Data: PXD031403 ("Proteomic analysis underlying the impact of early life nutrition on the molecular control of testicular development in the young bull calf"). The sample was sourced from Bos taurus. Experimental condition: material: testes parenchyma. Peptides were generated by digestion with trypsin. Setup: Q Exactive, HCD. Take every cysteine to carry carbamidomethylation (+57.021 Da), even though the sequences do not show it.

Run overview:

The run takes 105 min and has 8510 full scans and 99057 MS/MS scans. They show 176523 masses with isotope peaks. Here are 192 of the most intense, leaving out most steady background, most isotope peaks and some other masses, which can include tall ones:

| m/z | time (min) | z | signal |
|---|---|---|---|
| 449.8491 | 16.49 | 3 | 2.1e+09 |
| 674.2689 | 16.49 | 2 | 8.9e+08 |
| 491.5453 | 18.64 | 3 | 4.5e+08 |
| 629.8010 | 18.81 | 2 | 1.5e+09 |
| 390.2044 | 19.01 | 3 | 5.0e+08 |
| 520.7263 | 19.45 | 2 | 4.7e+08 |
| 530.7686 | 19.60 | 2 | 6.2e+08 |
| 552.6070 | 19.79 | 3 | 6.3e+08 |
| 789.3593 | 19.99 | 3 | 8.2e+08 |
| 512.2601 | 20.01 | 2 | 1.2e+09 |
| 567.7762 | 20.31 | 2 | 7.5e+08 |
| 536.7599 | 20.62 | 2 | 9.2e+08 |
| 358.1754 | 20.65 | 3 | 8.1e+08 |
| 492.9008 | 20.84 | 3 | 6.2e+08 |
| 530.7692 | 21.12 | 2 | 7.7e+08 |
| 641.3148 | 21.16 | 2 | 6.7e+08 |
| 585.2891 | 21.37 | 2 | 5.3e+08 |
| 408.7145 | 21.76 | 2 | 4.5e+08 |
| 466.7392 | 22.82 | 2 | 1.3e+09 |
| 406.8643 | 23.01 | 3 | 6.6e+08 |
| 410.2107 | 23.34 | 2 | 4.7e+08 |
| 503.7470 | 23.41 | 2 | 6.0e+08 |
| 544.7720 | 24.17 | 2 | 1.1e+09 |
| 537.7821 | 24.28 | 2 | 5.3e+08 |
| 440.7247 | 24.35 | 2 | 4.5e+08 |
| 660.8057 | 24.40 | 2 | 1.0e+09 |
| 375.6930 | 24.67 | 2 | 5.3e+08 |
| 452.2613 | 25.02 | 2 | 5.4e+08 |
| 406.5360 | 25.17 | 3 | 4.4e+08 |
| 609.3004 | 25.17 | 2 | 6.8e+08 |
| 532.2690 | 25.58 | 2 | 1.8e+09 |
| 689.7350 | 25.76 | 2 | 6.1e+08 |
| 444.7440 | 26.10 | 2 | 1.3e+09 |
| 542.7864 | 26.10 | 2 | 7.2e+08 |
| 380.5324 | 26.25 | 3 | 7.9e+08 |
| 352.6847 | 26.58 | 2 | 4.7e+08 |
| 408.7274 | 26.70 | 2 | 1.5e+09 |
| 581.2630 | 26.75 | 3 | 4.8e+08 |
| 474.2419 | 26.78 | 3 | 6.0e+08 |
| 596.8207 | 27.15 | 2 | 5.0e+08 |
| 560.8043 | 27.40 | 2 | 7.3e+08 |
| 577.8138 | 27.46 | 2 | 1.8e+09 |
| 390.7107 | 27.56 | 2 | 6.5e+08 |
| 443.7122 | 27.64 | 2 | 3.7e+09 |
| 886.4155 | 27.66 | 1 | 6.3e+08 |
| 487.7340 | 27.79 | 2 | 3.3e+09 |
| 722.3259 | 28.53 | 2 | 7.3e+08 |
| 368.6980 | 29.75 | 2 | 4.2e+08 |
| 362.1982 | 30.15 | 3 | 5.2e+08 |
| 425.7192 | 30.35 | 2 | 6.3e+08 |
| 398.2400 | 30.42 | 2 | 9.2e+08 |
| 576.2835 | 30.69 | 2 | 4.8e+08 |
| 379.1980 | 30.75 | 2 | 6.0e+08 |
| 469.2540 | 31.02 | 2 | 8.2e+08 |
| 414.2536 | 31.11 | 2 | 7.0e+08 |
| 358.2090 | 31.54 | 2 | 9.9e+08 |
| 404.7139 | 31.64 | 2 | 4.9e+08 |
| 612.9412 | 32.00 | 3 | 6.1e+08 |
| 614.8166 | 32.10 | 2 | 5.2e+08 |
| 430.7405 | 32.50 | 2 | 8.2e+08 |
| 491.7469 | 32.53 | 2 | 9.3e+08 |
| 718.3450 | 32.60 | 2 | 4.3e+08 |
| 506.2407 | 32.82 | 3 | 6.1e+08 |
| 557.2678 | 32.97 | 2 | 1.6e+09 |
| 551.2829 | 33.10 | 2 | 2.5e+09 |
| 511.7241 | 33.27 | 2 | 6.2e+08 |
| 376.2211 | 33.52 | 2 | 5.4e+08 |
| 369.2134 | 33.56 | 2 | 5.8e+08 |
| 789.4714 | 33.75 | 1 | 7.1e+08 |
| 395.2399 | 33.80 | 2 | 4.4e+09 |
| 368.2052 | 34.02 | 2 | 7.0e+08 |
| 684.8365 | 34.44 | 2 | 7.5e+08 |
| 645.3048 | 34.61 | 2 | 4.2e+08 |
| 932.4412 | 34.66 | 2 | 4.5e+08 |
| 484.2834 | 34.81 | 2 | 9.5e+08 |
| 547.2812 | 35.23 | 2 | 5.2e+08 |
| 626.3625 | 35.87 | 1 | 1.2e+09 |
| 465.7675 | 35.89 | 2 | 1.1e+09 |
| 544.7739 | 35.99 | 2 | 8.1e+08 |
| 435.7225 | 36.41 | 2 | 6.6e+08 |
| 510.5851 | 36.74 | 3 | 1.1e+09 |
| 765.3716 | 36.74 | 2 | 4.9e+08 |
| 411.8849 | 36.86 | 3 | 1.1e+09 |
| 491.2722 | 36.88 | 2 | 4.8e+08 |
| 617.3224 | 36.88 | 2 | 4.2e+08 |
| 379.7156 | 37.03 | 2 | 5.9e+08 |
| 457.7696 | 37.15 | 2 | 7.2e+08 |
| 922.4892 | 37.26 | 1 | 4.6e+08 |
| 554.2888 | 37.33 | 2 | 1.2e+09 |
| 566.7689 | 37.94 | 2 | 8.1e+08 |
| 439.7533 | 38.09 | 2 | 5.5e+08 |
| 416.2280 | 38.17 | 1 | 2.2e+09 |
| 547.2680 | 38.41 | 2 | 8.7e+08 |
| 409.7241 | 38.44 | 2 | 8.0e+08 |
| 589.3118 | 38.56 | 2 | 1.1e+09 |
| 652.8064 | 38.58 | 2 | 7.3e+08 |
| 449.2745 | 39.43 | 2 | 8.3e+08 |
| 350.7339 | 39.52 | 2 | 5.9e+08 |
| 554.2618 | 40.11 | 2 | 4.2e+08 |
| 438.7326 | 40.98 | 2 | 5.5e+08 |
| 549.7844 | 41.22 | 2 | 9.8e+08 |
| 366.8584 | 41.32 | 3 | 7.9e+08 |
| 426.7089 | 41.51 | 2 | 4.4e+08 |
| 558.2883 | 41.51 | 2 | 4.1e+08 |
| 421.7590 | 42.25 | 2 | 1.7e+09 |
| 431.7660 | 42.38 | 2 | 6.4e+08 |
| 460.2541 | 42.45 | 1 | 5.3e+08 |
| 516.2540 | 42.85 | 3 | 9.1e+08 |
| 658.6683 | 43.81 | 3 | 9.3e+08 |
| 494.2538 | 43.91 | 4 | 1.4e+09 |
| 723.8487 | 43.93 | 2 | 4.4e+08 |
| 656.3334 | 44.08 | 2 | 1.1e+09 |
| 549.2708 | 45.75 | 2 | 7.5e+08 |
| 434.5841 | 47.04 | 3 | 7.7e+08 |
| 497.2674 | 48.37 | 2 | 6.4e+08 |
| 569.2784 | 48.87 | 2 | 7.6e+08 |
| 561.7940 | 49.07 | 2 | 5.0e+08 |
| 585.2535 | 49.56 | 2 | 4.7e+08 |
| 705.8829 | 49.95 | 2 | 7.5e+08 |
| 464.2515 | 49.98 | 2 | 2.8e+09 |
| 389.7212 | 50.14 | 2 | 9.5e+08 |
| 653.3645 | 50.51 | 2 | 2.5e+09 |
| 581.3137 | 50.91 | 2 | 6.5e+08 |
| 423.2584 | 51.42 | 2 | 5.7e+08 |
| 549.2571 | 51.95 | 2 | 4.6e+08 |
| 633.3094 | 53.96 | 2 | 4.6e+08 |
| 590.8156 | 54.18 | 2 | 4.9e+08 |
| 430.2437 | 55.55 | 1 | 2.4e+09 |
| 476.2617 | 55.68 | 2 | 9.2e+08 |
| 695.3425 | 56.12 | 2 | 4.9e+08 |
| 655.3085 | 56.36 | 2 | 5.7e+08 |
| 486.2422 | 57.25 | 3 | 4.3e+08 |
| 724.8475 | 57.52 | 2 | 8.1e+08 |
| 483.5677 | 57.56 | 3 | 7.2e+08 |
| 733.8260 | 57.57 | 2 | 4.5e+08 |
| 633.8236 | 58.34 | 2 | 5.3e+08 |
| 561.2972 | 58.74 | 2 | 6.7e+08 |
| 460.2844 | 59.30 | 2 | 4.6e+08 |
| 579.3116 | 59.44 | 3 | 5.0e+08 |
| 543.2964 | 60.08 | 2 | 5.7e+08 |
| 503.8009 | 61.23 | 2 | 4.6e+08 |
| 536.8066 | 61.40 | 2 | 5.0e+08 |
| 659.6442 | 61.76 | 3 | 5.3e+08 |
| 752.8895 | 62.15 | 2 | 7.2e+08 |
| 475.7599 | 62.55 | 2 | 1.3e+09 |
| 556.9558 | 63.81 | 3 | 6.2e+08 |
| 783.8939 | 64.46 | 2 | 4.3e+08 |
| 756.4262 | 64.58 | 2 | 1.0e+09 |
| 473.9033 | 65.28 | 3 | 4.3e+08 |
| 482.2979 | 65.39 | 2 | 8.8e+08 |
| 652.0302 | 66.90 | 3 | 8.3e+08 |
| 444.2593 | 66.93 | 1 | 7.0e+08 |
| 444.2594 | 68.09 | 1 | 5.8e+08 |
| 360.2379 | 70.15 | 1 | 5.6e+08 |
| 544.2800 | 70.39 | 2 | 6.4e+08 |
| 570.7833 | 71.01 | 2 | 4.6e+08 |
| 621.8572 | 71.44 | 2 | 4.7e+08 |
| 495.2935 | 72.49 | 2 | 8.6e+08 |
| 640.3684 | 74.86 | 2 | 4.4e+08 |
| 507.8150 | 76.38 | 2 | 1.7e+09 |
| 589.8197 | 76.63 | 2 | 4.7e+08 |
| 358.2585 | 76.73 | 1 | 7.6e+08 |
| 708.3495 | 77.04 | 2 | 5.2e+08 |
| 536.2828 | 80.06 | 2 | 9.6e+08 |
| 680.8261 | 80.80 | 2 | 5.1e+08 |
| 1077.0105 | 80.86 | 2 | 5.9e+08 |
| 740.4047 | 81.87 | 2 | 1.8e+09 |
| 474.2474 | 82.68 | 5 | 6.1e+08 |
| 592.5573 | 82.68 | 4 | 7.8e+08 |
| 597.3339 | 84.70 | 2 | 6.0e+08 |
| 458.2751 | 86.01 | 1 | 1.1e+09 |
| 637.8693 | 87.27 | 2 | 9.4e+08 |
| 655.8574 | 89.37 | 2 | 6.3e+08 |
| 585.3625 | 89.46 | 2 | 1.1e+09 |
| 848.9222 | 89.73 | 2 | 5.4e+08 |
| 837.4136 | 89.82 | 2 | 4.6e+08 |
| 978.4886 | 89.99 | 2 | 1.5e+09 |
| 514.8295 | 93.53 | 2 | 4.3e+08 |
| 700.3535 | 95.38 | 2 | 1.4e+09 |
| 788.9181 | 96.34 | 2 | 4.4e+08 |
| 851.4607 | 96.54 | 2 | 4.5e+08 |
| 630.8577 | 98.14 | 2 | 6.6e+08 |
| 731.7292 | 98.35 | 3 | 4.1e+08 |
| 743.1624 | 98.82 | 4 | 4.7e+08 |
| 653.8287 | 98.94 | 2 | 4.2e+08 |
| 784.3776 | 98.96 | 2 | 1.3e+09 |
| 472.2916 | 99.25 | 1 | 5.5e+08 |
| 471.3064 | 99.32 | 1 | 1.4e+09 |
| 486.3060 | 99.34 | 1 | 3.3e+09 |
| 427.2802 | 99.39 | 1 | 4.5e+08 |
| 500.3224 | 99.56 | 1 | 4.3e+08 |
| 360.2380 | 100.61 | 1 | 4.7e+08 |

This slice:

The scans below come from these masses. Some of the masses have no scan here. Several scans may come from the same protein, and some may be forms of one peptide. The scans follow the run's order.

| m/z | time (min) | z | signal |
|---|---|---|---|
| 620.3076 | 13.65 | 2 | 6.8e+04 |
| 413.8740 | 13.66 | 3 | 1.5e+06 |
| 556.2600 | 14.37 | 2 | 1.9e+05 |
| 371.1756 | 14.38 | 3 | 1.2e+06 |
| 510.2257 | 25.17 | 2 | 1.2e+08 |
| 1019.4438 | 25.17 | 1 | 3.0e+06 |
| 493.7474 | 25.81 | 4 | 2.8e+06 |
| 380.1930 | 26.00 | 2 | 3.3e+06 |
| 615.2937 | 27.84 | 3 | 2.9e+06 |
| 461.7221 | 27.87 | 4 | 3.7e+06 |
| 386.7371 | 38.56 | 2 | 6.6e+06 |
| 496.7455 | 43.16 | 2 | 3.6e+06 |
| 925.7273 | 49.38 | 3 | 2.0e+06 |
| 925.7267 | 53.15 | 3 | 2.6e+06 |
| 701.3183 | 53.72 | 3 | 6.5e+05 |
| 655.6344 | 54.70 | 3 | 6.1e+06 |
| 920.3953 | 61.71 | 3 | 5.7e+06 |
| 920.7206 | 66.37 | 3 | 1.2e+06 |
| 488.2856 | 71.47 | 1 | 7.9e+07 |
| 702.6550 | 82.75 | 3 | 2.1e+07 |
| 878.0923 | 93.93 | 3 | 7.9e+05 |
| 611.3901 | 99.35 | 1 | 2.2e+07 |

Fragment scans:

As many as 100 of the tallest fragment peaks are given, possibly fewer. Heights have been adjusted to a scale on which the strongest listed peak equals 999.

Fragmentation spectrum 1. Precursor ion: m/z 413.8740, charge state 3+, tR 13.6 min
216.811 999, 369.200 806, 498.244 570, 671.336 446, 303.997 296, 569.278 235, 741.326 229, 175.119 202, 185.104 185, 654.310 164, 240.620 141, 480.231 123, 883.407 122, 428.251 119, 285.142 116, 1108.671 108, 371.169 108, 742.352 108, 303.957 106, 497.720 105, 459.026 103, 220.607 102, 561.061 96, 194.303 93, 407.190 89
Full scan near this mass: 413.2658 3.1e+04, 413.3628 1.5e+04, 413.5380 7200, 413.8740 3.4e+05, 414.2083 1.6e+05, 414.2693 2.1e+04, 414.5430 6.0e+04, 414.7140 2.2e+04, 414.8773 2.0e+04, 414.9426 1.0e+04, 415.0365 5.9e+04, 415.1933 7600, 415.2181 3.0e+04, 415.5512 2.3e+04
Ions assigned:
| m/z | ion |
|---|---|
| 175.119 | y1 +R |
| 369.200 | y3 +GH |
| 185.104 | y3++ |
| 498.244 | y4 +E |
| 569.278 | y5 +A |
| 285.142 | y5++ |
| 741.326 | y7 +GD |
| 371.169 | y7++ |
| 883.407 | y9 +AA |
| 428.251 | b4 |
| 671.336 | b7 +AGD |
| 480.231 | y4-H2O |
| 240.620 | y4-H2O++ |
| 497.720 | y10-H2O++ |
| 654.310 | b7-NH3 |
Proposed sequence: KVEAAGDAEGHR
Conf.: 99%
Source protein: a variant or close relative of MHC class I molecule (D18.2, Q95394)

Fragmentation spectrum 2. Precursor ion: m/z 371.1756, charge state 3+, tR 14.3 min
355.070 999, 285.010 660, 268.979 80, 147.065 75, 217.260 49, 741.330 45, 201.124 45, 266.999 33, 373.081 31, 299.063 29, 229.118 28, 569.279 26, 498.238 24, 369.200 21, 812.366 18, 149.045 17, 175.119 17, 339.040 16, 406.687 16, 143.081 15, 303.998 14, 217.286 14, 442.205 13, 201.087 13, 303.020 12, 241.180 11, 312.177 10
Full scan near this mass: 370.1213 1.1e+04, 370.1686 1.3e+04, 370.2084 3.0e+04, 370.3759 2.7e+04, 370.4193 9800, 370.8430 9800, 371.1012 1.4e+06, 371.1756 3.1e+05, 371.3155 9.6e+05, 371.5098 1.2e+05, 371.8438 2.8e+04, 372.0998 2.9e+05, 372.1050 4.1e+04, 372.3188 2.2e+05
Compared with scan 1, the neutral mass is about 128.10 Da lighter. The peaks in common include that scan's y1, y3, y4, y5 and y7.
Ions assigned:
| m/z | ion |
|---|---|
| 175.119 | y1 +R |
| 312.177 | y2 +H |
| 369.200 | y3 +G |
| 498.238 | y4 +E |
| 569.279 | y5 +A |
| 741.330 | y7 +GD |
| 812.366 | y8 +A |
| 406.687 | y8++ |
| 442.205 | y9++ +A |
| 229.118 | b2 +VE |
| 201.124 | a2 |
Proposed sequence: VEAAGDAEGHR
Conf.: 90%
Source protein: a variant or close relative of MHC class I molecule (D18.2, Q95394)

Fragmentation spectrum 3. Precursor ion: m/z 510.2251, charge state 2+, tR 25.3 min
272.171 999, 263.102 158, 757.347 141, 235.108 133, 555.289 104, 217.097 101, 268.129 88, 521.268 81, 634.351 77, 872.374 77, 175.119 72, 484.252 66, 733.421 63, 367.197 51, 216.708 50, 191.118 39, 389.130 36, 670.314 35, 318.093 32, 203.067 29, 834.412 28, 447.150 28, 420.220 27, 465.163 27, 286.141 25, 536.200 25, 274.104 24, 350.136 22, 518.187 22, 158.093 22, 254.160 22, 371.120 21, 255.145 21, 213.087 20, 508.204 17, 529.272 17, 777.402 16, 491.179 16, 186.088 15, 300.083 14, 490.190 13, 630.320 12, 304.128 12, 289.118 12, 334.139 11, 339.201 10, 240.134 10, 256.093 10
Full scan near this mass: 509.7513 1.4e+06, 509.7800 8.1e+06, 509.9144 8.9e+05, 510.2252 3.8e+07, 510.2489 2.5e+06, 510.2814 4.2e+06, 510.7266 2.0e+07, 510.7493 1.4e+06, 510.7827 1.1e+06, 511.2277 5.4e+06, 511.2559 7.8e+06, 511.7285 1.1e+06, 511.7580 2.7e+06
Ions assigned:
| m/z | ion |
|---|---|
| 175.119 | y1 +R |
| 272.171 | y2 +P |
| 484.252 | y4 +PD |
| 555.289 | y5 +A |
| 670.314 | y6 +D |
| 757.347 | y7 +S |
| 872.374 | y8 +D |
| 263.102 | b2 +FD |
| 350.136 | b3 +S |
| 465.163 | b4 +D |
| 536.200 | b5 +A |
| 158.093 | y1-NH3 |
| 254.160 | y2-H2O |
| 255.145 | y2-NH3 |
| 447.150 | b4-H2O |
| 518.187 | b5-H2O |
| 235.108 | a2 |
| 508.204 | a5 |
| 203.067 | int. DS |
| 213.087 | int. PD |
| 256.093 | int. SDA-H2O |
| 274.104 | int. SDA |
| 300.083 | int. DSD-H2O |
| 318.093 | int. DSD |
| 389.130 | int. DSDA |
Proposed sequence: FDSDAPDPR
Conf.: 99%
Source protein: a variant or close relative of MHC class I molecule (D18.2, Q95394)

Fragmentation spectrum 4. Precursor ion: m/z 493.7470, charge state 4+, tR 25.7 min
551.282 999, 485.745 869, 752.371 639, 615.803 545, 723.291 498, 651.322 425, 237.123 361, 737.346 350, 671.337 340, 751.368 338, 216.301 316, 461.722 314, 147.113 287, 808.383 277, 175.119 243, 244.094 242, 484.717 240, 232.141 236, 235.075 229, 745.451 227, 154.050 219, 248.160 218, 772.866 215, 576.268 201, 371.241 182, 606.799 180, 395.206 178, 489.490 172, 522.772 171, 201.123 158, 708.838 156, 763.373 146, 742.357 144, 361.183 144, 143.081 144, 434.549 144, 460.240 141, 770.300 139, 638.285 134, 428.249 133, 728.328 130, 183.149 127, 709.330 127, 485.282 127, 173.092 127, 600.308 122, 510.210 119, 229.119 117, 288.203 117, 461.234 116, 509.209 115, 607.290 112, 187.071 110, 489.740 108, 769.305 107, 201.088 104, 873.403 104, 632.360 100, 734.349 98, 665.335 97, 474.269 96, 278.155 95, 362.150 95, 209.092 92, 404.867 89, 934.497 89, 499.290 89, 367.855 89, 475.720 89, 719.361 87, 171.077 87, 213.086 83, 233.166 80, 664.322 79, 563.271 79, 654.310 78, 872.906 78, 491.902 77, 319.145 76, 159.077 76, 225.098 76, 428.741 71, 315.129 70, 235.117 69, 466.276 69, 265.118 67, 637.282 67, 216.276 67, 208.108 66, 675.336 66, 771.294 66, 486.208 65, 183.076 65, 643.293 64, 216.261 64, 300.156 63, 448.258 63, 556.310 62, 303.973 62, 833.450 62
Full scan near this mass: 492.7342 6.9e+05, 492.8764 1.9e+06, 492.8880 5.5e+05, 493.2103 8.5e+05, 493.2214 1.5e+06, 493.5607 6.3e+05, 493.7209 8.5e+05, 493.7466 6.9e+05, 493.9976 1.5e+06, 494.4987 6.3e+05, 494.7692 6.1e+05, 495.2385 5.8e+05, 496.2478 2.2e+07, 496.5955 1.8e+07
Against scan 1, this peptide measures about 732.36 Da heavier. The peaks in common include scan 1's b4, b7 and y1. Moved by the same mass, divided by the ion's charge: scan 1's y3++ to 551.282 (y9++ here), y5++ to 651.322 (y11++ here), y7++ to 737.346 (y13++ here).
Ions assigned:
| m/z | ion |
|---|---|
| 175.119 | y1 +R |
| 232.141 | y2 +G |
| 361.183 | y3 +E |
| 474.269 | y4 +L |
| 751.368 | y6 +NY |
| 522.772 | y8++ +HR |
| 551.282 | y9++ +G |
| 367.855 | y9+++ |
| 615.803 | y10++ +E |
| 651.322 | y11++ +A |
| 434.549 | y11+++ |
| 708.838 | y12++ +D |
| 737.346 | y13++ +G |
| 491.902 | y13+++ |
| 772.866 | y14++ +A |
| 808.383 | y15++ +A |
| 872.906 | y16++ +E |
| 461.722 | y17++++ +V |
| 428.249 | b4 |
| 499.290 | b5 +A |
| 556.310 | b6 +G |
| 671.337 | b7 +D |
| 734.349 | y6-NH3 |
| 606.799 | y10-H2O++ |
| 607.290 | y10-NH3++ |
| 654.310 | b7-NH3 |
| 489.490 | parent-NH3++++ |
| 244.094 | int. AGD |
| 300.156 | int. VEA |
| 315.129 | int. AAGD |
| 489.740 | parent-NH3++++ 13C |
| 873.403 | y16++ 13C |
Proposed sequence: KVEAAGDAEGHRNYLEGR
Conf.: 99%
Source protein: a variant or close relative of MHC class I molecule (D18.2, Q95394)

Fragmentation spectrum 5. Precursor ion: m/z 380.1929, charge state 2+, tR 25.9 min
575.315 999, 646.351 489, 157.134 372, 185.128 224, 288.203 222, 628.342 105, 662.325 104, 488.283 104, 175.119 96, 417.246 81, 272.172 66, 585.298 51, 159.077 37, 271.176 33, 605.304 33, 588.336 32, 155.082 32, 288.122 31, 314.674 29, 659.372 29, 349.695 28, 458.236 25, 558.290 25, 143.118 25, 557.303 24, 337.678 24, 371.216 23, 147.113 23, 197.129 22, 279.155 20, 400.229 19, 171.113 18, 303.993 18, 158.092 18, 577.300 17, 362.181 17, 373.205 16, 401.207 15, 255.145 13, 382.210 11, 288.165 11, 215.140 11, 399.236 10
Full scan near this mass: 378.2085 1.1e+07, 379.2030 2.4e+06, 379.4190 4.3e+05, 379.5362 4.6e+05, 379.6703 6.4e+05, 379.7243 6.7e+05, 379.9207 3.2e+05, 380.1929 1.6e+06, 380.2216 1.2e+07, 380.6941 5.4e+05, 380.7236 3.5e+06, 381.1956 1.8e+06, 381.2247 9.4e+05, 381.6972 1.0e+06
Ions assigned:
| m/z | ion |
|---|---|
| 175.119 | y1 +R |
| 272.172 | y2 +P |
| 458.236 | y4 +GE |
| 605.304 | y5 +F |
| 662.325 | y6 +G |
| 155.082 | b2 +PG |
| 158.092 | y1-NH3 |
| 255.145 | y2-NH3 |
Proposed sequence: PGFGEPR
Conf.: 90%
Source protein: a variant or close relative of MHC class I molecule (D18.2, Q95394)

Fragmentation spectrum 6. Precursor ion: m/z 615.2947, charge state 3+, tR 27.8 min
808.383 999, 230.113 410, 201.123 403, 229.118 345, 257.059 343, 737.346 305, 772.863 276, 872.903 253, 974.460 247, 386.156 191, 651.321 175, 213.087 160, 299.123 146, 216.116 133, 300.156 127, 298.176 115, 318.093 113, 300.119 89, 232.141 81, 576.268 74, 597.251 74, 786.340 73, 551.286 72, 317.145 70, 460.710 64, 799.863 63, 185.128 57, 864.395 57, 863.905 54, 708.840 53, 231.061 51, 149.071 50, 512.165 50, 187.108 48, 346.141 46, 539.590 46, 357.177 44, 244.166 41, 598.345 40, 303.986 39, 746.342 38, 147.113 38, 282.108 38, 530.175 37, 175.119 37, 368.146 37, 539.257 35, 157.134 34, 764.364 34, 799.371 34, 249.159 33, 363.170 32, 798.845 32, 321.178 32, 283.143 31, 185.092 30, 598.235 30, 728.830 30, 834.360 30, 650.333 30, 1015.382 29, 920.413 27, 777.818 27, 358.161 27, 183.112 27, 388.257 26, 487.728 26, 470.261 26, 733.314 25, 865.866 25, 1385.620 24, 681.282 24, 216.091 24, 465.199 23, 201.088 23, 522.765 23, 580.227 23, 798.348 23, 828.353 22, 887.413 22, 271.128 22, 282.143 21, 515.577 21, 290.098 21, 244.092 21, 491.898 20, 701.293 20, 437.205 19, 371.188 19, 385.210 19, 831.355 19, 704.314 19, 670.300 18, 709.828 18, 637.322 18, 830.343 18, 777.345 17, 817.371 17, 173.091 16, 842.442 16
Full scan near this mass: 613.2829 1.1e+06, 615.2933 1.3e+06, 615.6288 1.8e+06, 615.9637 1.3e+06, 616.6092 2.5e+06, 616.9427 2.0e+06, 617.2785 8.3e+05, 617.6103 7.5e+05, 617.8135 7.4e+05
Against scan 4, this peptide measures about 128.10 Da lighter. Shared peaks include that scan's y8++, y9++, y11++, y12++, y13++, y14++, y15++ and y16++. Shifted by that mass: that scan's b4 to 300.156 (b3 here), b5 to 371.188 (b4 here).
Ions assigned:
| m/z | ion |
|---|---|
| 175.119 | y1 +R |
| 232.141 | y2 +G |
| 522.765 | y8++ |
| 551.286 | y9++ +G |
| 651.321 | y11++ +AE |
| 708.840 | y12++ +D |
| 737.346 | y13++ +G |
| 772.863 | y14++ +A |
| 515.577 | y14+++ |
| 808.383 | y15++ +A |
| 539.257 | y15+++ |
| 872.903 | y16++ +E |
| 229.118 | b2 +VE |
| 300.156 | b3 +A |
| 371.188 | b4 +A |
| 728.830 | y13-NH3++ |
| 799.371 | y15-H2O++ |
| 799.863 | y15-NH3++ |
| 863.905 | y16-H2O++ |
| 864.395 | y16-NH3++ |
| 282.143 | b3-H2O |
| 201.123 | a2 |
| 173.091 | int. EA-CO |
| 201.088 | int. EA |
| 244.092 | int. AGD |
| 539.590 | y15+++ 13C |
Proposed sequence: VEAAGDAEGHRNYLEGR
Conf.: 99%
Source protein: a variant or close relative of MHC class I molecule (D18.2, Q95394)

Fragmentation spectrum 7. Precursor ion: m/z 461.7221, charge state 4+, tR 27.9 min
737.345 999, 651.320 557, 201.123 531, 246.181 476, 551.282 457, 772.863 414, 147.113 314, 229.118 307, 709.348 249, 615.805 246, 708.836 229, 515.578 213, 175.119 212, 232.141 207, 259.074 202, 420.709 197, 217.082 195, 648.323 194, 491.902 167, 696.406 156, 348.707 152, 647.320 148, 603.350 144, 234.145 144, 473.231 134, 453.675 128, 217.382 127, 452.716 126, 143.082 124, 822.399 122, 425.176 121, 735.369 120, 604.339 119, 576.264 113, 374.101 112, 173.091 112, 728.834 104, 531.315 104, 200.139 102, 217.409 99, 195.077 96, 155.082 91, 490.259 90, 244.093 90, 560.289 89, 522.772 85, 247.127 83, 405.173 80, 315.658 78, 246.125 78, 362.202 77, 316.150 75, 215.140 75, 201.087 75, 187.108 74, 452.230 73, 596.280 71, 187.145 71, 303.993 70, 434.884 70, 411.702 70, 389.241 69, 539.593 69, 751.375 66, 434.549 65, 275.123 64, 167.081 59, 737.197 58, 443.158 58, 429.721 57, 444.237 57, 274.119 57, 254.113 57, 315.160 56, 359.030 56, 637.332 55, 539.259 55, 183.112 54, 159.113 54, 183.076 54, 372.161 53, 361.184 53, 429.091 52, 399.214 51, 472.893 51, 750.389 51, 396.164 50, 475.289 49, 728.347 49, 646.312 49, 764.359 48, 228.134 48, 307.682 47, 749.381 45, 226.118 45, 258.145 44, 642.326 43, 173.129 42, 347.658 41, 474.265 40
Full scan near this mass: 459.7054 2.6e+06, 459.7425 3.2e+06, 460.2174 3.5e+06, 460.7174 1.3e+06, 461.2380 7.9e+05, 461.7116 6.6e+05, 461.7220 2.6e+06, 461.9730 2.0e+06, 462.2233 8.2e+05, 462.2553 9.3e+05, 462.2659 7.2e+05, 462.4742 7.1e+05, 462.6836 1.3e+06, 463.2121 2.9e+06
Same neutral mass as scan 6, at another charge and at about the same time. The peaks in common include that scan's y8++, y9++, y11++, y12++, y13++, y14++, y14+++ and y15+++.
Ions assigned:
| m/z | ion |
|---|---|
| 175.119 | y1 +R |
| 232.141 | y2 +G |
| 361.184 | y3 +E |
| 474.265 | y4 +L |
| 637.332 | y5 +Y |
| 751.375 | y6 +N |
| 522.772 | y8++ +HR |
| 551.282 | y9++ +G |
| 615.805 | y10++ +E |
| 651.320 | y11++ +A |
| 434.549 | y11+++ |
| 708.836 | y12++ +D |
| 472.893 | y12+++ |
| 737.345 | y13++ +G |
| 491.902 | y13+++ |
| 772.863 | y14++ +A |
| 515.578 | y14+++ |
| 539.259 | y15+++ +A |
| 229.118 | b2 +VE |
| 728.347 | y13-H2O++ |
| 728.834 | y13-NH3++ |
| 201.123 | a2 |
| 143.082 | int. AA |
| 173.091 | int. EA-CO |
| 183.076 | int. EA-H2O |
| 201.087 | int. EA |
| 244.093 | int. AGD |
| 434.884 | y11+++ 13C |
| 539.593 | y15+++ 13C |
Proposed sequence: VEAAGDAEGHRNYLEGR
Conf.: 99%
Source protein: a variant or close relative of MHC class I molecule (D18.2, Q95394)

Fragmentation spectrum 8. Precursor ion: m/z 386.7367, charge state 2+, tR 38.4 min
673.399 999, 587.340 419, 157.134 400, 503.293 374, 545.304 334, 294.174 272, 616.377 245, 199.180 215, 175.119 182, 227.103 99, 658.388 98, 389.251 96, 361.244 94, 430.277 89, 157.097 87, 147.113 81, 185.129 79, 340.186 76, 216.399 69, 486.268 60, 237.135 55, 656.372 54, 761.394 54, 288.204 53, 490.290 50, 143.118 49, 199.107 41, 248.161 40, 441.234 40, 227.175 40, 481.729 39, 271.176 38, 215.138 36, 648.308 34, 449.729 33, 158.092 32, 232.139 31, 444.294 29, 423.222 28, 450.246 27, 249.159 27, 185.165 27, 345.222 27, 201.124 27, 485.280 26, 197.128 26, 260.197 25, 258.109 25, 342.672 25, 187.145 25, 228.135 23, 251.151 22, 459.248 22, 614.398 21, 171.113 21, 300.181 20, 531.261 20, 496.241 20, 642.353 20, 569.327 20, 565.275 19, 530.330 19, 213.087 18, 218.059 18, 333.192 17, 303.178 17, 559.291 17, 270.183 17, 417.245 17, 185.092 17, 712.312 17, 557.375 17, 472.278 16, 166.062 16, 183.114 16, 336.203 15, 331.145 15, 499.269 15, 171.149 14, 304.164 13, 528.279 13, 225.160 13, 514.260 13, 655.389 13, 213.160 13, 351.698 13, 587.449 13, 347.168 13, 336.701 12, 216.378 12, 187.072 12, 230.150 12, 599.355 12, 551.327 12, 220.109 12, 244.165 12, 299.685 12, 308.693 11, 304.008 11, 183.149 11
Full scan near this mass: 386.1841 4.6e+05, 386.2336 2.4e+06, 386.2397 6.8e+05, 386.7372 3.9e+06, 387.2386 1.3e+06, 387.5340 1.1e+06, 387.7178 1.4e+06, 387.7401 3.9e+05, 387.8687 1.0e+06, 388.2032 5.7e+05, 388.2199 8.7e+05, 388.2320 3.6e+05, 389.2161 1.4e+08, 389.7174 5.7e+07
Ions assigned:
| m/z | ion |
|---|---|
| 175.119 | y1 +R |
| 288.204 | y2 +L |
| 389.251 | y3 +T |
| 503.293 | y4 +N |
| 616.377 | y5 +L |
| 308.693 | y5++ |
| 673.399 | y6 +G |
| 157.097 | b2 +VG |
| 270.183 | b3 +L |
| 158.092 | y1-NH3 |
| 271.176 | y2-NH3 |
| 485.280 | y4-H2O |
| 486.268 | y4-NH3 |
| 599.355 | y5-NH3 |
| 299.685 | y5-H2O++ |
| 300.181 | y5-NH3++ |
| 655.389 | y6-H2O |
| 656.372 | y6-NH3 |
Proposed sequence: VGLNTLR
Conf.: 99%
Source protein: a variant or close relative of MHC class I molecule (D18.2, Q95394)
Probably mixed in: CGLVIGR, 2+, precursor 387.72. Ions: b2 218.059, y2 232.139, b3 331.145, y3 345.222, y4 444.294, y5 557.375, y6 614.398

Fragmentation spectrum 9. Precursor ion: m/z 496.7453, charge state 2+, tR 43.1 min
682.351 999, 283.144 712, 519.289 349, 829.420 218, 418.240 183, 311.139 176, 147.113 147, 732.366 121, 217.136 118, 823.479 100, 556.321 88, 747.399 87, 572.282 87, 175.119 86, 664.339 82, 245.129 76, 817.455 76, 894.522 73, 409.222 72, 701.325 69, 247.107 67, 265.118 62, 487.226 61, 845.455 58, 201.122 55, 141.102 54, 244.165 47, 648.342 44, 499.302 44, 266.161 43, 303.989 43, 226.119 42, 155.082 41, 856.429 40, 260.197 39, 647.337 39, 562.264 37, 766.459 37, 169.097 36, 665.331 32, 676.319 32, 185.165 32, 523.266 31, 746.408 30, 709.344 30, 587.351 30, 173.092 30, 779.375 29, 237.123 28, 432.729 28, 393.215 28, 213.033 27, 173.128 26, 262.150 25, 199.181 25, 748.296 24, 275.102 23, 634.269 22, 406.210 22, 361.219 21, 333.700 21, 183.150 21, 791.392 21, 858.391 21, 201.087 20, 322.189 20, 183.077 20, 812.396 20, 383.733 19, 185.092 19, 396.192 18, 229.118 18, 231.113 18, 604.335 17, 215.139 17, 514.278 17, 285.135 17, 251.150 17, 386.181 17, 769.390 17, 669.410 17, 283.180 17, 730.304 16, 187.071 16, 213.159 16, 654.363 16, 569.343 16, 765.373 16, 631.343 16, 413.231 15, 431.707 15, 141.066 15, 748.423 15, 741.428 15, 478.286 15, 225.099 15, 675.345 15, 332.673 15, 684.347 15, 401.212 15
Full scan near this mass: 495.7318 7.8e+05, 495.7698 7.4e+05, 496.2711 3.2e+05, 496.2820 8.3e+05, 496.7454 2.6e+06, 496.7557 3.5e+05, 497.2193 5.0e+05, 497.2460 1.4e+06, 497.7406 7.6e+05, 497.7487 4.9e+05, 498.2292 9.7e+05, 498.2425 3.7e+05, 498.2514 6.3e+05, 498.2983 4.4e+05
Ions assigned:
| m/z | ion |
|---|---|
| 175.119 | y1 +R |
| 262.150 | y2 +S |
| 361.219 | y3 +V |
| 418.240 | y4 +G |
| 519.289 | y5 +T |
| 682.351 | y6 +Y |
| 829.420 | y7 +F |
| 311.139 | b2 +YF |
| 401.212 | y4-NH3 |
| 664.339 | y6-H2O |
| 665.331 | y6-NH3 |
| 332.673 | y6-H2O++ |
| 812.396 | y7-NH3 |
| 406.210 | y7-H2O++ |
| 283.144 | a2 |
| 237.123 | int. YT-CO |
| 247.107 | int. YT-H2O |
| 265.118 | int. YT |
Proposed sequence: YFYTGVSR
Conf.: 99%
Source protein: a variant or close relative of MHC class I molecule (D18.2, Q95394)

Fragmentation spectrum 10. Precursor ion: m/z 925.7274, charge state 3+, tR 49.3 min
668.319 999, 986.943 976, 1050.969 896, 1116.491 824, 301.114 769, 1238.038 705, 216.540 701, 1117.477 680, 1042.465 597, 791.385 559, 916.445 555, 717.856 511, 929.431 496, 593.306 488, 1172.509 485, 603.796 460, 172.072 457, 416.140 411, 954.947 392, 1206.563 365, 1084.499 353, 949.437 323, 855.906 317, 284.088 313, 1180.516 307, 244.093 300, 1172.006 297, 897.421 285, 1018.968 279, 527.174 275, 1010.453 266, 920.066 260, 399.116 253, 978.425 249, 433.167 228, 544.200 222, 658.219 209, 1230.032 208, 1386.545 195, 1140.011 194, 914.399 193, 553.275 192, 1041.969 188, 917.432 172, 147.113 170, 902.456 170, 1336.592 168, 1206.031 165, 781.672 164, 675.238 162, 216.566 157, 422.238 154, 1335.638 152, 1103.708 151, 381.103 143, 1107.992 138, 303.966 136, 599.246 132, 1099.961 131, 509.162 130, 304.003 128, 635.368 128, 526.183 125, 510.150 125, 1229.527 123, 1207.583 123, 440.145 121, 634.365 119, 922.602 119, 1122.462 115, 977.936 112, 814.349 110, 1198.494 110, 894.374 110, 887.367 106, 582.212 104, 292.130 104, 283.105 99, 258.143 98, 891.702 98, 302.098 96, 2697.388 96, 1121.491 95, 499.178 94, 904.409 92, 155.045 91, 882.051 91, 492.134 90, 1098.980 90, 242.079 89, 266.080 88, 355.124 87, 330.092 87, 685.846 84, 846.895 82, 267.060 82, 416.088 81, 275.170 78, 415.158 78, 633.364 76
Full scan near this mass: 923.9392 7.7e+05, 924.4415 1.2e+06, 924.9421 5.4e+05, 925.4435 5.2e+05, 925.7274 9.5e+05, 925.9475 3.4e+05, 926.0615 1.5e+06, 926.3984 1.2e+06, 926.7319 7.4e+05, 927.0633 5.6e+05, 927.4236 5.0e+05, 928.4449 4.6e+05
Ions assigned:
| m/z | ion |
|---|---|
| 147.113 | y1 +K |
| 275.170 | y2 +Q |
| 422.238 | y3 +F |
| 593.306 | y5 +GN |
| 949.437 | y9 |
| 553.275 | y10++ +R |
| 603.796 | y11++ +T |
| 1335.638 | y12 +E |
| 668.319 | y12++ |
| 717.856 | y13++ +V |
| 791.385 | y14++ +F |
| 855.906 | y15++ +E |
| 929.431 | y16++ +M[Oxidation] |
| 986.943 | y17++ +D |
| 1050.969 | y18++ +Q |
| 1116.491 | y19++ +M |
| 1180.516 | y20++ +Q |
| 1238.038 | y21++ +D |
| 172.072 | b2 +NG |
| 301.114 | b3 +E |
| 416.140 | b4 +D |
| 544.200 | b5 +Q |
| 675.238 | b6 +M |
| 258.143 | y2-NH3 |
| 846.895 | y15-H2O++ |
| 897.421 | y16-CH4SO++ |
| 954.947 | y17-CH4SO++ |
| 977.936 | y17-H2O++ |
| 978.425 | y17-NH3++ |
| 1018.968 | y18-CH4SO++ |
| 1041.969 | y18-H2O++ |
| 1042.465 | y18-NH3++ |
| 1107.992 | y19-NH3++ |
| 1172.006 | y20-NH3++ |
| 1206.031 | y21-CH4SO++ |
| 1229.527 | y21-NH3++ |
| 155.045 | b2-NH3 |
| 283.105 | b3-H2O |
| 284.088 | b3-NH3 |
| 399.116 | b4-NH3 |
| 526.183 | b5-H2O |
| 527.174 | b5-NH3 |
| 658.219 | b6-NH3 |
| 920.066 | parent-NH3+++ |
| 244.093 | int. DQ |
| 302.098 | int. GED |
| 1172.509 | y20-NH3++ 13C |
| 1230.032 | y21-NH3++ 13C |
Proposed sequence: NGEDQMQDM[Oxidation]EFVETRPSGDGNFQK
Conf.: 99%
Source protein: a variant or close relative of MHC class I molecule (D18.2, Q95394)

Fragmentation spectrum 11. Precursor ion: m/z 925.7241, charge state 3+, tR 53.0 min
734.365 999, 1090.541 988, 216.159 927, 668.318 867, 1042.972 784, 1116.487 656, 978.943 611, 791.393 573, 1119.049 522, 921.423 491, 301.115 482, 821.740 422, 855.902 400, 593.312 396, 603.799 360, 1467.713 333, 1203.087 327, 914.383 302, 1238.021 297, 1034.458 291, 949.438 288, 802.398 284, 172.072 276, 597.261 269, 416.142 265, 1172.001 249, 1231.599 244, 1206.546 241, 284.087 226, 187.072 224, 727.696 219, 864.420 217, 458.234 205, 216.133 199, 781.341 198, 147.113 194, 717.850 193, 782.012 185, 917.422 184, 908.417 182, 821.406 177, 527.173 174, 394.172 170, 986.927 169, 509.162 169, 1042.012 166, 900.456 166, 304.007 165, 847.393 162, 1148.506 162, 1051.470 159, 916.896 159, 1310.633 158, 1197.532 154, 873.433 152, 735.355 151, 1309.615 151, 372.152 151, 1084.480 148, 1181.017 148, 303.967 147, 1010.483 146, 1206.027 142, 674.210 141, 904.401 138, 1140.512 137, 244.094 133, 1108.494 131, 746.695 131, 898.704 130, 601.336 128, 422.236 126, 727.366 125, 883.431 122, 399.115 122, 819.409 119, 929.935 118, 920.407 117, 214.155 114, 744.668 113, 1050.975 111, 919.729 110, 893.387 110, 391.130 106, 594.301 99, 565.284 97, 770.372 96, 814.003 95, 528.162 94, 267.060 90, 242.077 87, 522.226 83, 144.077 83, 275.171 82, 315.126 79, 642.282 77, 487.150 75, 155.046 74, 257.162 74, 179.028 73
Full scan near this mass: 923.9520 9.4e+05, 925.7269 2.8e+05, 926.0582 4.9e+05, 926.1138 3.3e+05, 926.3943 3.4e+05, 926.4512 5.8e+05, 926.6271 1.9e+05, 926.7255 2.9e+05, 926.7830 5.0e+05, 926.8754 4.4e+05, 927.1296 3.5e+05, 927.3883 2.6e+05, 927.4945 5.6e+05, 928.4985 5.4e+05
The same precursor as scan 10, but 4 min later. A modification may sit on another residue here, which would move the fragments between the two sites. Recurring here: that scan's y9, y11++, y12++, y13++, y14++, y15++, y19++ and y21++.
Ions assigned:
| m/z | ion |
|---|---|
| 147.113 | y1 +K |
| 275.171 | y2 +Q |
| 422.236 | y3 +F |
| 593.312 | y5 +GN |
| 949.438 | y9 |
| 603.799 | y11++ +TR |
| 668.318 | y12++ +E |
| 717.850 | y13++ +V |
| 791.393 | y14++ +F |
| 855.902 | y15++ +E |
| 921.423 | y16++ +M |
| 978.943 | y17++ +D |
| 1042.972 | y18++ +Q |
| 1116.487 | y19++ +M[Oxidation] |
| 1238.021 | y21++ +DQ |
| 172.072 | b2 +NG |
| 301.115 | b3 +E |
| 416.142 | b4 +D |
| 257.162 | y2-H2O |
| 847.393 | y15-NH3++ |
| 1034.458 | y18-NH3++ |
| 1172.001 | y20-NH3++ |
| 1206.027 | y21-CH4SO++ |
| 155.046 | b2-NH3 |
| 284.087 | b3-NH3 |
| 399.115 | b4-NH3 |
| 527.173 | b5-NH3 |
| 674.210 | b6-NH3 |
| 144.077 | a2 |
| 919.729 | parent-H2O+++ |
| 391.130 | int. DQM[Oxidation] |
Proposed sequence: NGEDQM[Oxidation]QDMEFVETRPSGDGNFQK
Conf.: 99%
Source protein: a variant or close relative of MHC class I molecule (D18.2, Q95394)

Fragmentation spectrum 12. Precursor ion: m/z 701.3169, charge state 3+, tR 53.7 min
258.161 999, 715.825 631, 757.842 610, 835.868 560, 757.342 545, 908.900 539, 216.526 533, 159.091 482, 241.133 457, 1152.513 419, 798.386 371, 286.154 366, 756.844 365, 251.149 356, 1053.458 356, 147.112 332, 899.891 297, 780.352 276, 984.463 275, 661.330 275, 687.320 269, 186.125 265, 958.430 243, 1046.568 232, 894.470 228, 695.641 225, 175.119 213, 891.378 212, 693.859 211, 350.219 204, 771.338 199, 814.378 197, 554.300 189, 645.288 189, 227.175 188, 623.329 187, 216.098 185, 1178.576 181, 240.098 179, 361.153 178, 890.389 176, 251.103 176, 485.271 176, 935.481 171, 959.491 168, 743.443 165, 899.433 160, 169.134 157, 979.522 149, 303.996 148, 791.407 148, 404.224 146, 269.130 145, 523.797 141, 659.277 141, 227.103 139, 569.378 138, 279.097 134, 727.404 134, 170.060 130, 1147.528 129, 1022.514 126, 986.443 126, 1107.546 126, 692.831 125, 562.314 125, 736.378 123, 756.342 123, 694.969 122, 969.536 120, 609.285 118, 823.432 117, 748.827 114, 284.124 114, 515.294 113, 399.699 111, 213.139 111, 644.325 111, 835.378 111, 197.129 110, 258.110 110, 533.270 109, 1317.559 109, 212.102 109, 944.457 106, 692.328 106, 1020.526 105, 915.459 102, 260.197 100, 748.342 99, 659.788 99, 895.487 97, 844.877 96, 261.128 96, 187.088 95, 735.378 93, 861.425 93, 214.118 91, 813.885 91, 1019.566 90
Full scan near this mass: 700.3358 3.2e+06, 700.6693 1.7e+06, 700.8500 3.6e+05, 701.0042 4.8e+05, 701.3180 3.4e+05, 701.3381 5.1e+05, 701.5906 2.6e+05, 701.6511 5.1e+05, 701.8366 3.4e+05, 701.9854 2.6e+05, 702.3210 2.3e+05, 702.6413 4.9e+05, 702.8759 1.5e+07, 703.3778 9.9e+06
Ions assigned:
| m/z | ion |
|---|---|
| 175.119 | y1 +R |
| 404.224 | y3 +TQ |
| 533.270 | y4 +E |
| 661.330 | y5 +Q |
| 798.386 | y6 +H |
| 399.699 | y6++ |
| 984.463 | y7 +W |
| 1147.528 | y8 +Y |
| 687.320 | y10++ +PE |
| 715.825 | y11++ +G |
| 780.352 | y12++ +E |
| 908.900 | y14++ +EQ |
| 958.430 | y15++ +V |
| 286.154 | b2 +WV |
| 771.338 | y12-H2O++ |
| 835.378 | y13-H2O++ |
| 835.868 | y13-NH3++ |
| 899.891 | y14-H2O++ |
| 891.378 | b14-H2O++ |
| 258.161 | a2 |
| 695.641 | parent-NH3+++ |
| 284.124 | int. EGP |
| 159.091 | immonium W |
Proposed sequence: WVEQEGPEYWHQETQR
Conf.: 99%
Source protein: a variant or close relative of MHC class I molecule (D18.2, Q95394)

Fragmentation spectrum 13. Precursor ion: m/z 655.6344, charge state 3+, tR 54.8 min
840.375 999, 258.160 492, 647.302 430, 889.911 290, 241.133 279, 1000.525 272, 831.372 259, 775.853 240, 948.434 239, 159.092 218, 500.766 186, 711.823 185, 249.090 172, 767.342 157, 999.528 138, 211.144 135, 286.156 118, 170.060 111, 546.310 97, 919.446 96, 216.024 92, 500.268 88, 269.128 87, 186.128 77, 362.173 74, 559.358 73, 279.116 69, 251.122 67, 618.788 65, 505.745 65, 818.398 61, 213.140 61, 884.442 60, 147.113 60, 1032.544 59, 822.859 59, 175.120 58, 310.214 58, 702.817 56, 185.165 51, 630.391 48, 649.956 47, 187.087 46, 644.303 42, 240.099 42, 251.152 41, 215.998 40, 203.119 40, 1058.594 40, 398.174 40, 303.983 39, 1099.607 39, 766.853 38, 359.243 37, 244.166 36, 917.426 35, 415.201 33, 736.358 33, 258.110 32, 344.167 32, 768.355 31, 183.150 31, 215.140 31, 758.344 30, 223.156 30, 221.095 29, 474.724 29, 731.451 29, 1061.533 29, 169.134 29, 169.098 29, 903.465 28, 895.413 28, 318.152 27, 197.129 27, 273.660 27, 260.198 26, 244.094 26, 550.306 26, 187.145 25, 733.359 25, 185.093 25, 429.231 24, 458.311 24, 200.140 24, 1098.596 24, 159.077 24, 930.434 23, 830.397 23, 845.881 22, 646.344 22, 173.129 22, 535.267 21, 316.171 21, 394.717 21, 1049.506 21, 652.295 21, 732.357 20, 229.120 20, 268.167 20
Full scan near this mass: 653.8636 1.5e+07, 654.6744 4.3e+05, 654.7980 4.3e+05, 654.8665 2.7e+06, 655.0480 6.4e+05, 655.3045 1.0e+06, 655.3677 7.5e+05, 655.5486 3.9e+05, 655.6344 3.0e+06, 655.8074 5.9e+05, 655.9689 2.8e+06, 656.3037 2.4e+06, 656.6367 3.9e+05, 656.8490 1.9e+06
Ions assigned:
| m/z | ion |
|---|---|
| 175.120 | y1 +R |
| 546.310 | y4 +RNT |
| 273.660 | y4++ |
| 505.745 | y7++ +YWD |
| 618.788 | y9++ +PE |
| 647.302 | y10++ +G |
| 711.823 | y11++ +E |
| 775.853 | y12++ +Q |
| 840.375 | y13++ +E |
| 889.911 | y14++ +V |
| 286.156 | b2 +WV |
| 415.201 | b3 +E |
| 830.397 | y6-NH3 |
| 702.817 | y11-H2O++ |
| 766.853 | y12-H2O++ |
| 767.342 | y12-NH3++ |
| 831.372 | y13-H2O++ |
| 258.160 | a2 |
| 649.956 | parent-NH3+++ |
| 229.120 | int. VE |
| 240.099 | int. EQ-H2O |
| 258.110 | int. EQ |
| 159.092 | immonium W |
Proposed sequence: WVEQEGPEYWDRNTR
Conf.: 99%
Source protein: a variant or close relative of MHC class I molecule (D18.2, Q95394)

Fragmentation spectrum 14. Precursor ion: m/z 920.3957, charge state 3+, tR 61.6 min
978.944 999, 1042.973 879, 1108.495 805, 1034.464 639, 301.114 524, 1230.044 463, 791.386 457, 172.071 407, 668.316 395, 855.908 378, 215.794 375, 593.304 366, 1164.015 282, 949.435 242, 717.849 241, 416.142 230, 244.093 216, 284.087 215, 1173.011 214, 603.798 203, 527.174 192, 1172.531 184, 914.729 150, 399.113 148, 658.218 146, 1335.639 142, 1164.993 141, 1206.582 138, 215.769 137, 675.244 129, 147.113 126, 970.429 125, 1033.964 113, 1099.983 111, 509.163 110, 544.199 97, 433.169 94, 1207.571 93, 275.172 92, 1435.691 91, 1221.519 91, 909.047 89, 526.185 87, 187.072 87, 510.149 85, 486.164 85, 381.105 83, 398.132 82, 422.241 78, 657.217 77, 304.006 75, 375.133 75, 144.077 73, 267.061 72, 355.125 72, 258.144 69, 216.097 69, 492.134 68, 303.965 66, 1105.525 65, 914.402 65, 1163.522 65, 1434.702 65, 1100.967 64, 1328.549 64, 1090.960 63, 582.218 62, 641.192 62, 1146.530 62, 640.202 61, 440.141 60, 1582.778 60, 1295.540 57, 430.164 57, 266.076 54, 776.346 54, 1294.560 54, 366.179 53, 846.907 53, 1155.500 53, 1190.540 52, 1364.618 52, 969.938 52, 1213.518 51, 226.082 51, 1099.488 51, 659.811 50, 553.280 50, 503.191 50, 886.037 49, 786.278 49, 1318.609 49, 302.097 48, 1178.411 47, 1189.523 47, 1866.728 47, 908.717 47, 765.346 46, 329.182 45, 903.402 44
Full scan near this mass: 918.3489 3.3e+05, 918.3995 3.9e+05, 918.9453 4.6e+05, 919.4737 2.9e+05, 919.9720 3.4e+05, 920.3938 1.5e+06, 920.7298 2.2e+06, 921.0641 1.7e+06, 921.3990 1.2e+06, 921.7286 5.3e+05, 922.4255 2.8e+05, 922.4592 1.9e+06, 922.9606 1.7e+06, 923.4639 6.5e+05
Compared with scan 11, this peptide measures about 15.99 Da lighter. The peaks in common include scan 11's y9, y11++, y12++, y13++, y14++, y15++, y17++ and y18++. Shifted by that mass, divided by the ion's charge: that scan's y19++ to 1108.495, y21++ to 1230.044.
Ions assigned:
| m/z | ion |
|---|---|
| 147.113 | y1 +K |
| 275.172 | y2 +Q |
| 422.241 | y3 +F |
| 593.304 | y5 +GN |
| 765.346 | y7 +GD |
| 949.435 | y9 +PS |
| 1105.525 | y10 +R |
| 553.280 | y10++ |
| 1206.582 | y11 +T |
| 603.798 | y11++ |
| 1335.639 | y12 +E |
| 668.316 | y12++ |
| 1434.702 | y13 +V |
| 717.849 | y13++ |
| 791.386 | y14++ +F |
| 855.908 | y15++ +E |
| 978.944 | y17++ +DM |
| 1042.973 | y18++ +Q |
| 1108.495 | y19++ +M |
| 1172.531 | y20++ +Q |
| 1230.044 | y21++ +D |
| 1294.560 | y22++ +E |
| 172.071 | b2 +NG |
| 301.114 | b3 +E |
| 416.142 | b4 +D |
| 544.199 | b5 +Q |
| 675.244 | b6 +M |
| 1178.411 | b10 |
| 258.144 | y2-NH3 |
| 1318.609 | y12-NH3 |
| 659.811 | y12-NH3++ |
| 846.907 | y15-H2O++ |
| 969.938 | y17-H2O++ |
| 970.429 | y17-NH3++ |
| 1033.964 | y18-H2O++ |
| 1034.464 | y18-NH3++ |
| 1099.488 | y19-H2O++ |
| 1099.983 | y19-NH3++ |
| 1163.522 | y20-H2O++ |
| 1164.015 | y20-NH3++ |
| 1221.519 | y21-NH3++ |
| 284.087 | b3-NH3 |
| 398.132 | b4-H2O |
| 399.113 | b4-NH3 |
| 526.185 | b5-H2O |
| 527.174 | b5-NH3 |
| 658.218 | b6-NH3 |
| 786.278 | b7-NH3 |
| 144.077 | a2 |
| 914.402 | parent-H2O+++ |
| 914.729 | parent-NH3+++ |
| 187.072 | int. GE |
| 216.097 | int. DQ-CO |
| 244.093 | int. DQ |
| 302.097 | int. GED |
| 375.133 | int. DQM |
| 503.191 | int. DQMQ |
Proposed sequence: NGEDQMQDMEFVETRPSGDGNFQK
Conf.: 99%
Source protein: a variant or close relative of MHC class I molecule (D18.2, Q95394)

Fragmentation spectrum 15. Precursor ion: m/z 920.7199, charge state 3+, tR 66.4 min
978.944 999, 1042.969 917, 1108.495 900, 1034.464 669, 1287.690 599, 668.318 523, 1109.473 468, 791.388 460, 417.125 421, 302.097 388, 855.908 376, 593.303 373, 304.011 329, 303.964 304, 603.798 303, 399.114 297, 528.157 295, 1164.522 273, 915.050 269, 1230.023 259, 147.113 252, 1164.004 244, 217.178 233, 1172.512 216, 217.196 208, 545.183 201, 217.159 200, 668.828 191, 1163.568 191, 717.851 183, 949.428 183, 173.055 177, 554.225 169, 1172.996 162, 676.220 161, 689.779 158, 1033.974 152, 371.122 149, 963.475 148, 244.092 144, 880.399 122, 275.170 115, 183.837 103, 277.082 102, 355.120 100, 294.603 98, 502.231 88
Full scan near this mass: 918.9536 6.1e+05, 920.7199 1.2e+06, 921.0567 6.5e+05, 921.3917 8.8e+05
Relative to scan 14, the neutral mass is about 0.97 Da heavier. Recurring here: that scan's y13++, y14++, y15++, y17++, y18++, y19++, y20++ and y21++. Moved by the same mass: scan 14's b4 to 417.125, b5 to 545.183, b6 to 676.220.
Ions assigned:
| m/z | ion |
|---|---|
| 147.113 | y1 +K |
| 275.170 | y2 +Q |
| 593.303 | y5 +GNF |
| 949.428 | y9 |
| 603.798 | y11++ +TR |
| 668.318 | y12++ +E |
| 717.851 | y13++ +V |
| 791.388 | y14++ +F |
| 855.908 | y15++ +E |
| 978.944 | y17++ +DM |
| 1042.969 | y18++ +Q |
| 1108.495 | y19++ +M |
| 1172.512 | y20++ +Q |
| 1230.023 | y21++ +D |
| 173.055 | b2 +N[Deamidated]G |
| 302.097 | b3 +E |
| 417.125 | b4 +D |
| 545.183 | b5 +Q |
| 676.220 | b6 +M |
| 1033.974 | y18-H2O++ |
| 1034.464 | y18-NH3++ |
| 1164.004 | y20-NH3++ |
| 399.114 | b4-H2O |
| 528.157 | b5-NH3 |
| 915.050 | parent-NH3+++ |
| 244.092 | int. DQ |
Proposed sequence: N[Deamidated]GEDQMQDMEFVETRPSGDGNFQK
Conf.: 99%
Source protein: a variant or close relative of MHC class I molecule (D18.2, Q95394)

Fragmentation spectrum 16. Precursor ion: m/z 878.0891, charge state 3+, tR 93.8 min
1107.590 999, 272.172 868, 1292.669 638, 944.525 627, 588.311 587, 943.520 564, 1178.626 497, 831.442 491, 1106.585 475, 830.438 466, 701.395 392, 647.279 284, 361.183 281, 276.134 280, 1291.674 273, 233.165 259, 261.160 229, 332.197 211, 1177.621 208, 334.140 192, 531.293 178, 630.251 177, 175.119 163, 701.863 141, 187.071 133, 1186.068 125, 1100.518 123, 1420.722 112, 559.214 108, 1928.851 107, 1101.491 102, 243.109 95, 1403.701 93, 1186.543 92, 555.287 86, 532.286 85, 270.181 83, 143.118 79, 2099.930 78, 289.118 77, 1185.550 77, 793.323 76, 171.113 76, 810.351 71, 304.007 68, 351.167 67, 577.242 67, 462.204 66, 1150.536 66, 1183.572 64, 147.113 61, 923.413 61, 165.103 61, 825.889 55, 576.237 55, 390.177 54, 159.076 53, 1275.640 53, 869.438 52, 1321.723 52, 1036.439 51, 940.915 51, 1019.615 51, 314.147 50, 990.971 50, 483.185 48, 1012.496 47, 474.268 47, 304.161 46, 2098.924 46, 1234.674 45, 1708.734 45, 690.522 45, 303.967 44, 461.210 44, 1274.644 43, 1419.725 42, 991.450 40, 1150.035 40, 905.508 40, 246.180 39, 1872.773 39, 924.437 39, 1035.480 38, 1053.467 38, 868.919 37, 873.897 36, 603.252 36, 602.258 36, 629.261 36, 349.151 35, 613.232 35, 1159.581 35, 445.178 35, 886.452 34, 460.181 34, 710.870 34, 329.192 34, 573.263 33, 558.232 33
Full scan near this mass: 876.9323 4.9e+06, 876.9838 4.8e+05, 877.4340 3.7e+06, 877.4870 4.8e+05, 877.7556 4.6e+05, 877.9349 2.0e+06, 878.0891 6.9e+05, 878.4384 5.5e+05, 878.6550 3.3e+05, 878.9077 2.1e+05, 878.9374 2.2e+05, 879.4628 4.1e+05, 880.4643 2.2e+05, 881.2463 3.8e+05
Ions assigned:
| m/z | ion |
|---|---|
| 175.119 | y1 +R |
| 272.172 | y2 +P |
| 555.287 | y5 +APD |
| 825.889 | y14++ |
| 940.915 | y16++ +DD |
| 1100.518 | y19++ +GYV |
| 1150.035 | y20++ +V |
| 1185.550 | y21++ +A |
| 261.160 | b2 +FI |
| 332.197 | b3 +A |
| 233.165 | a2 |
| 1150.536 | y20++ 13C |
Proposed sequence: FIAVGYVDDTQFVRFDSDAPDPR as its M+2 isotope
Conf.: 80%
Other contenders: none of these (confidence 20%)
Source protein: a variant or close relative of MHC class I molecule (D18.2, Q95394), if the peptide is right

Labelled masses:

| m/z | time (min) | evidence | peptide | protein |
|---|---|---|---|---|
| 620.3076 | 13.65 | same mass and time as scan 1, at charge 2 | KVEAAGDAEGHR | a variant or close relative of D18.2 |
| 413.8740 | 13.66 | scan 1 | KVEAAGDAEGHR | a variant or close relative of D18.2 |
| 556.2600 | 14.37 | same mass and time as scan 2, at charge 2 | VEAAGDAEGHR | a variant or close relative of D18.2 |
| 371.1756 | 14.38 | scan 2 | VEAAGDAEGHR | a variant or close relative of D18.2 |
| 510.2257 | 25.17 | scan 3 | FDSDAPDPR | a variant or close relative of D18.2 |
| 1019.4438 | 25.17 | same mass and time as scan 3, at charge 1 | FDSDAPDPR | a variant or close relative of D18.2 |
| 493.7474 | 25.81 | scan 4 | KVEAAGDAEGHRNYLEGR | a variant or close relative of D18.2 |
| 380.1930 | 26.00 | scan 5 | PGFGEPR | a variant or close relative of D18.2 |
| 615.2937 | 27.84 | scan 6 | VEAAGDAEGHRNYLEGR | a variant or close relative of D18.2 |
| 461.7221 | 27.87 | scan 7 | VEAAGDAEGHRNYLEGR | a variant or close relative of D18.2 |
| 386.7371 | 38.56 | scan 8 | VGLNTLR | a variant or close relative of D18.2 |
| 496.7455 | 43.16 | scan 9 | YFYTGVSR | a variant or close relative of D18.2 |
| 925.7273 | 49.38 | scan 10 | NGEDQMQDM[Oxidation]EFVETRPSGDGNFQK | a variant or close relative of D18.2 |
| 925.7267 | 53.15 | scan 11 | NGEDQM[Oxidation]QDMEFVETRPSGDGNFQK | a variant or close relative of D18.2 |
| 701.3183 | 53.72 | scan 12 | WVEQEGPEYWHQETQR | a variant or close relative of D18.2 |
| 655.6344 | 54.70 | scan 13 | WVEQEGPEYWDRNTR | a variant or close relative of D18.2 |
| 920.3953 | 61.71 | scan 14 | NGEDQMQDMEFVETRPSGDGNFQK | a variant or close relative of D18.2 |
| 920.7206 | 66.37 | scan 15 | N[Deamidated]GEDQMQDMEFVETRPSGDGNFQK | a variant or close relative of D18.2 |
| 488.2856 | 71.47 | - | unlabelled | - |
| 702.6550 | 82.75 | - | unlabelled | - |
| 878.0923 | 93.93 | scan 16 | FIAVGYVDDTQFVRFDSDAPDPR as its M+2 isotope (uncertain) | a variant or close relative of D18.2, if the peptide is right |
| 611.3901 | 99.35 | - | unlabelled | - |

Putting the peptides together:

- Scans 1, 2, 3, 4, 5, 6, 7, 8, 9, 10, 11, 12, 13, 14 and 15: 11 peptides of MHC class I molecule (D18.2, Q95394) or of its close relatives. Scan 16 may belong here too.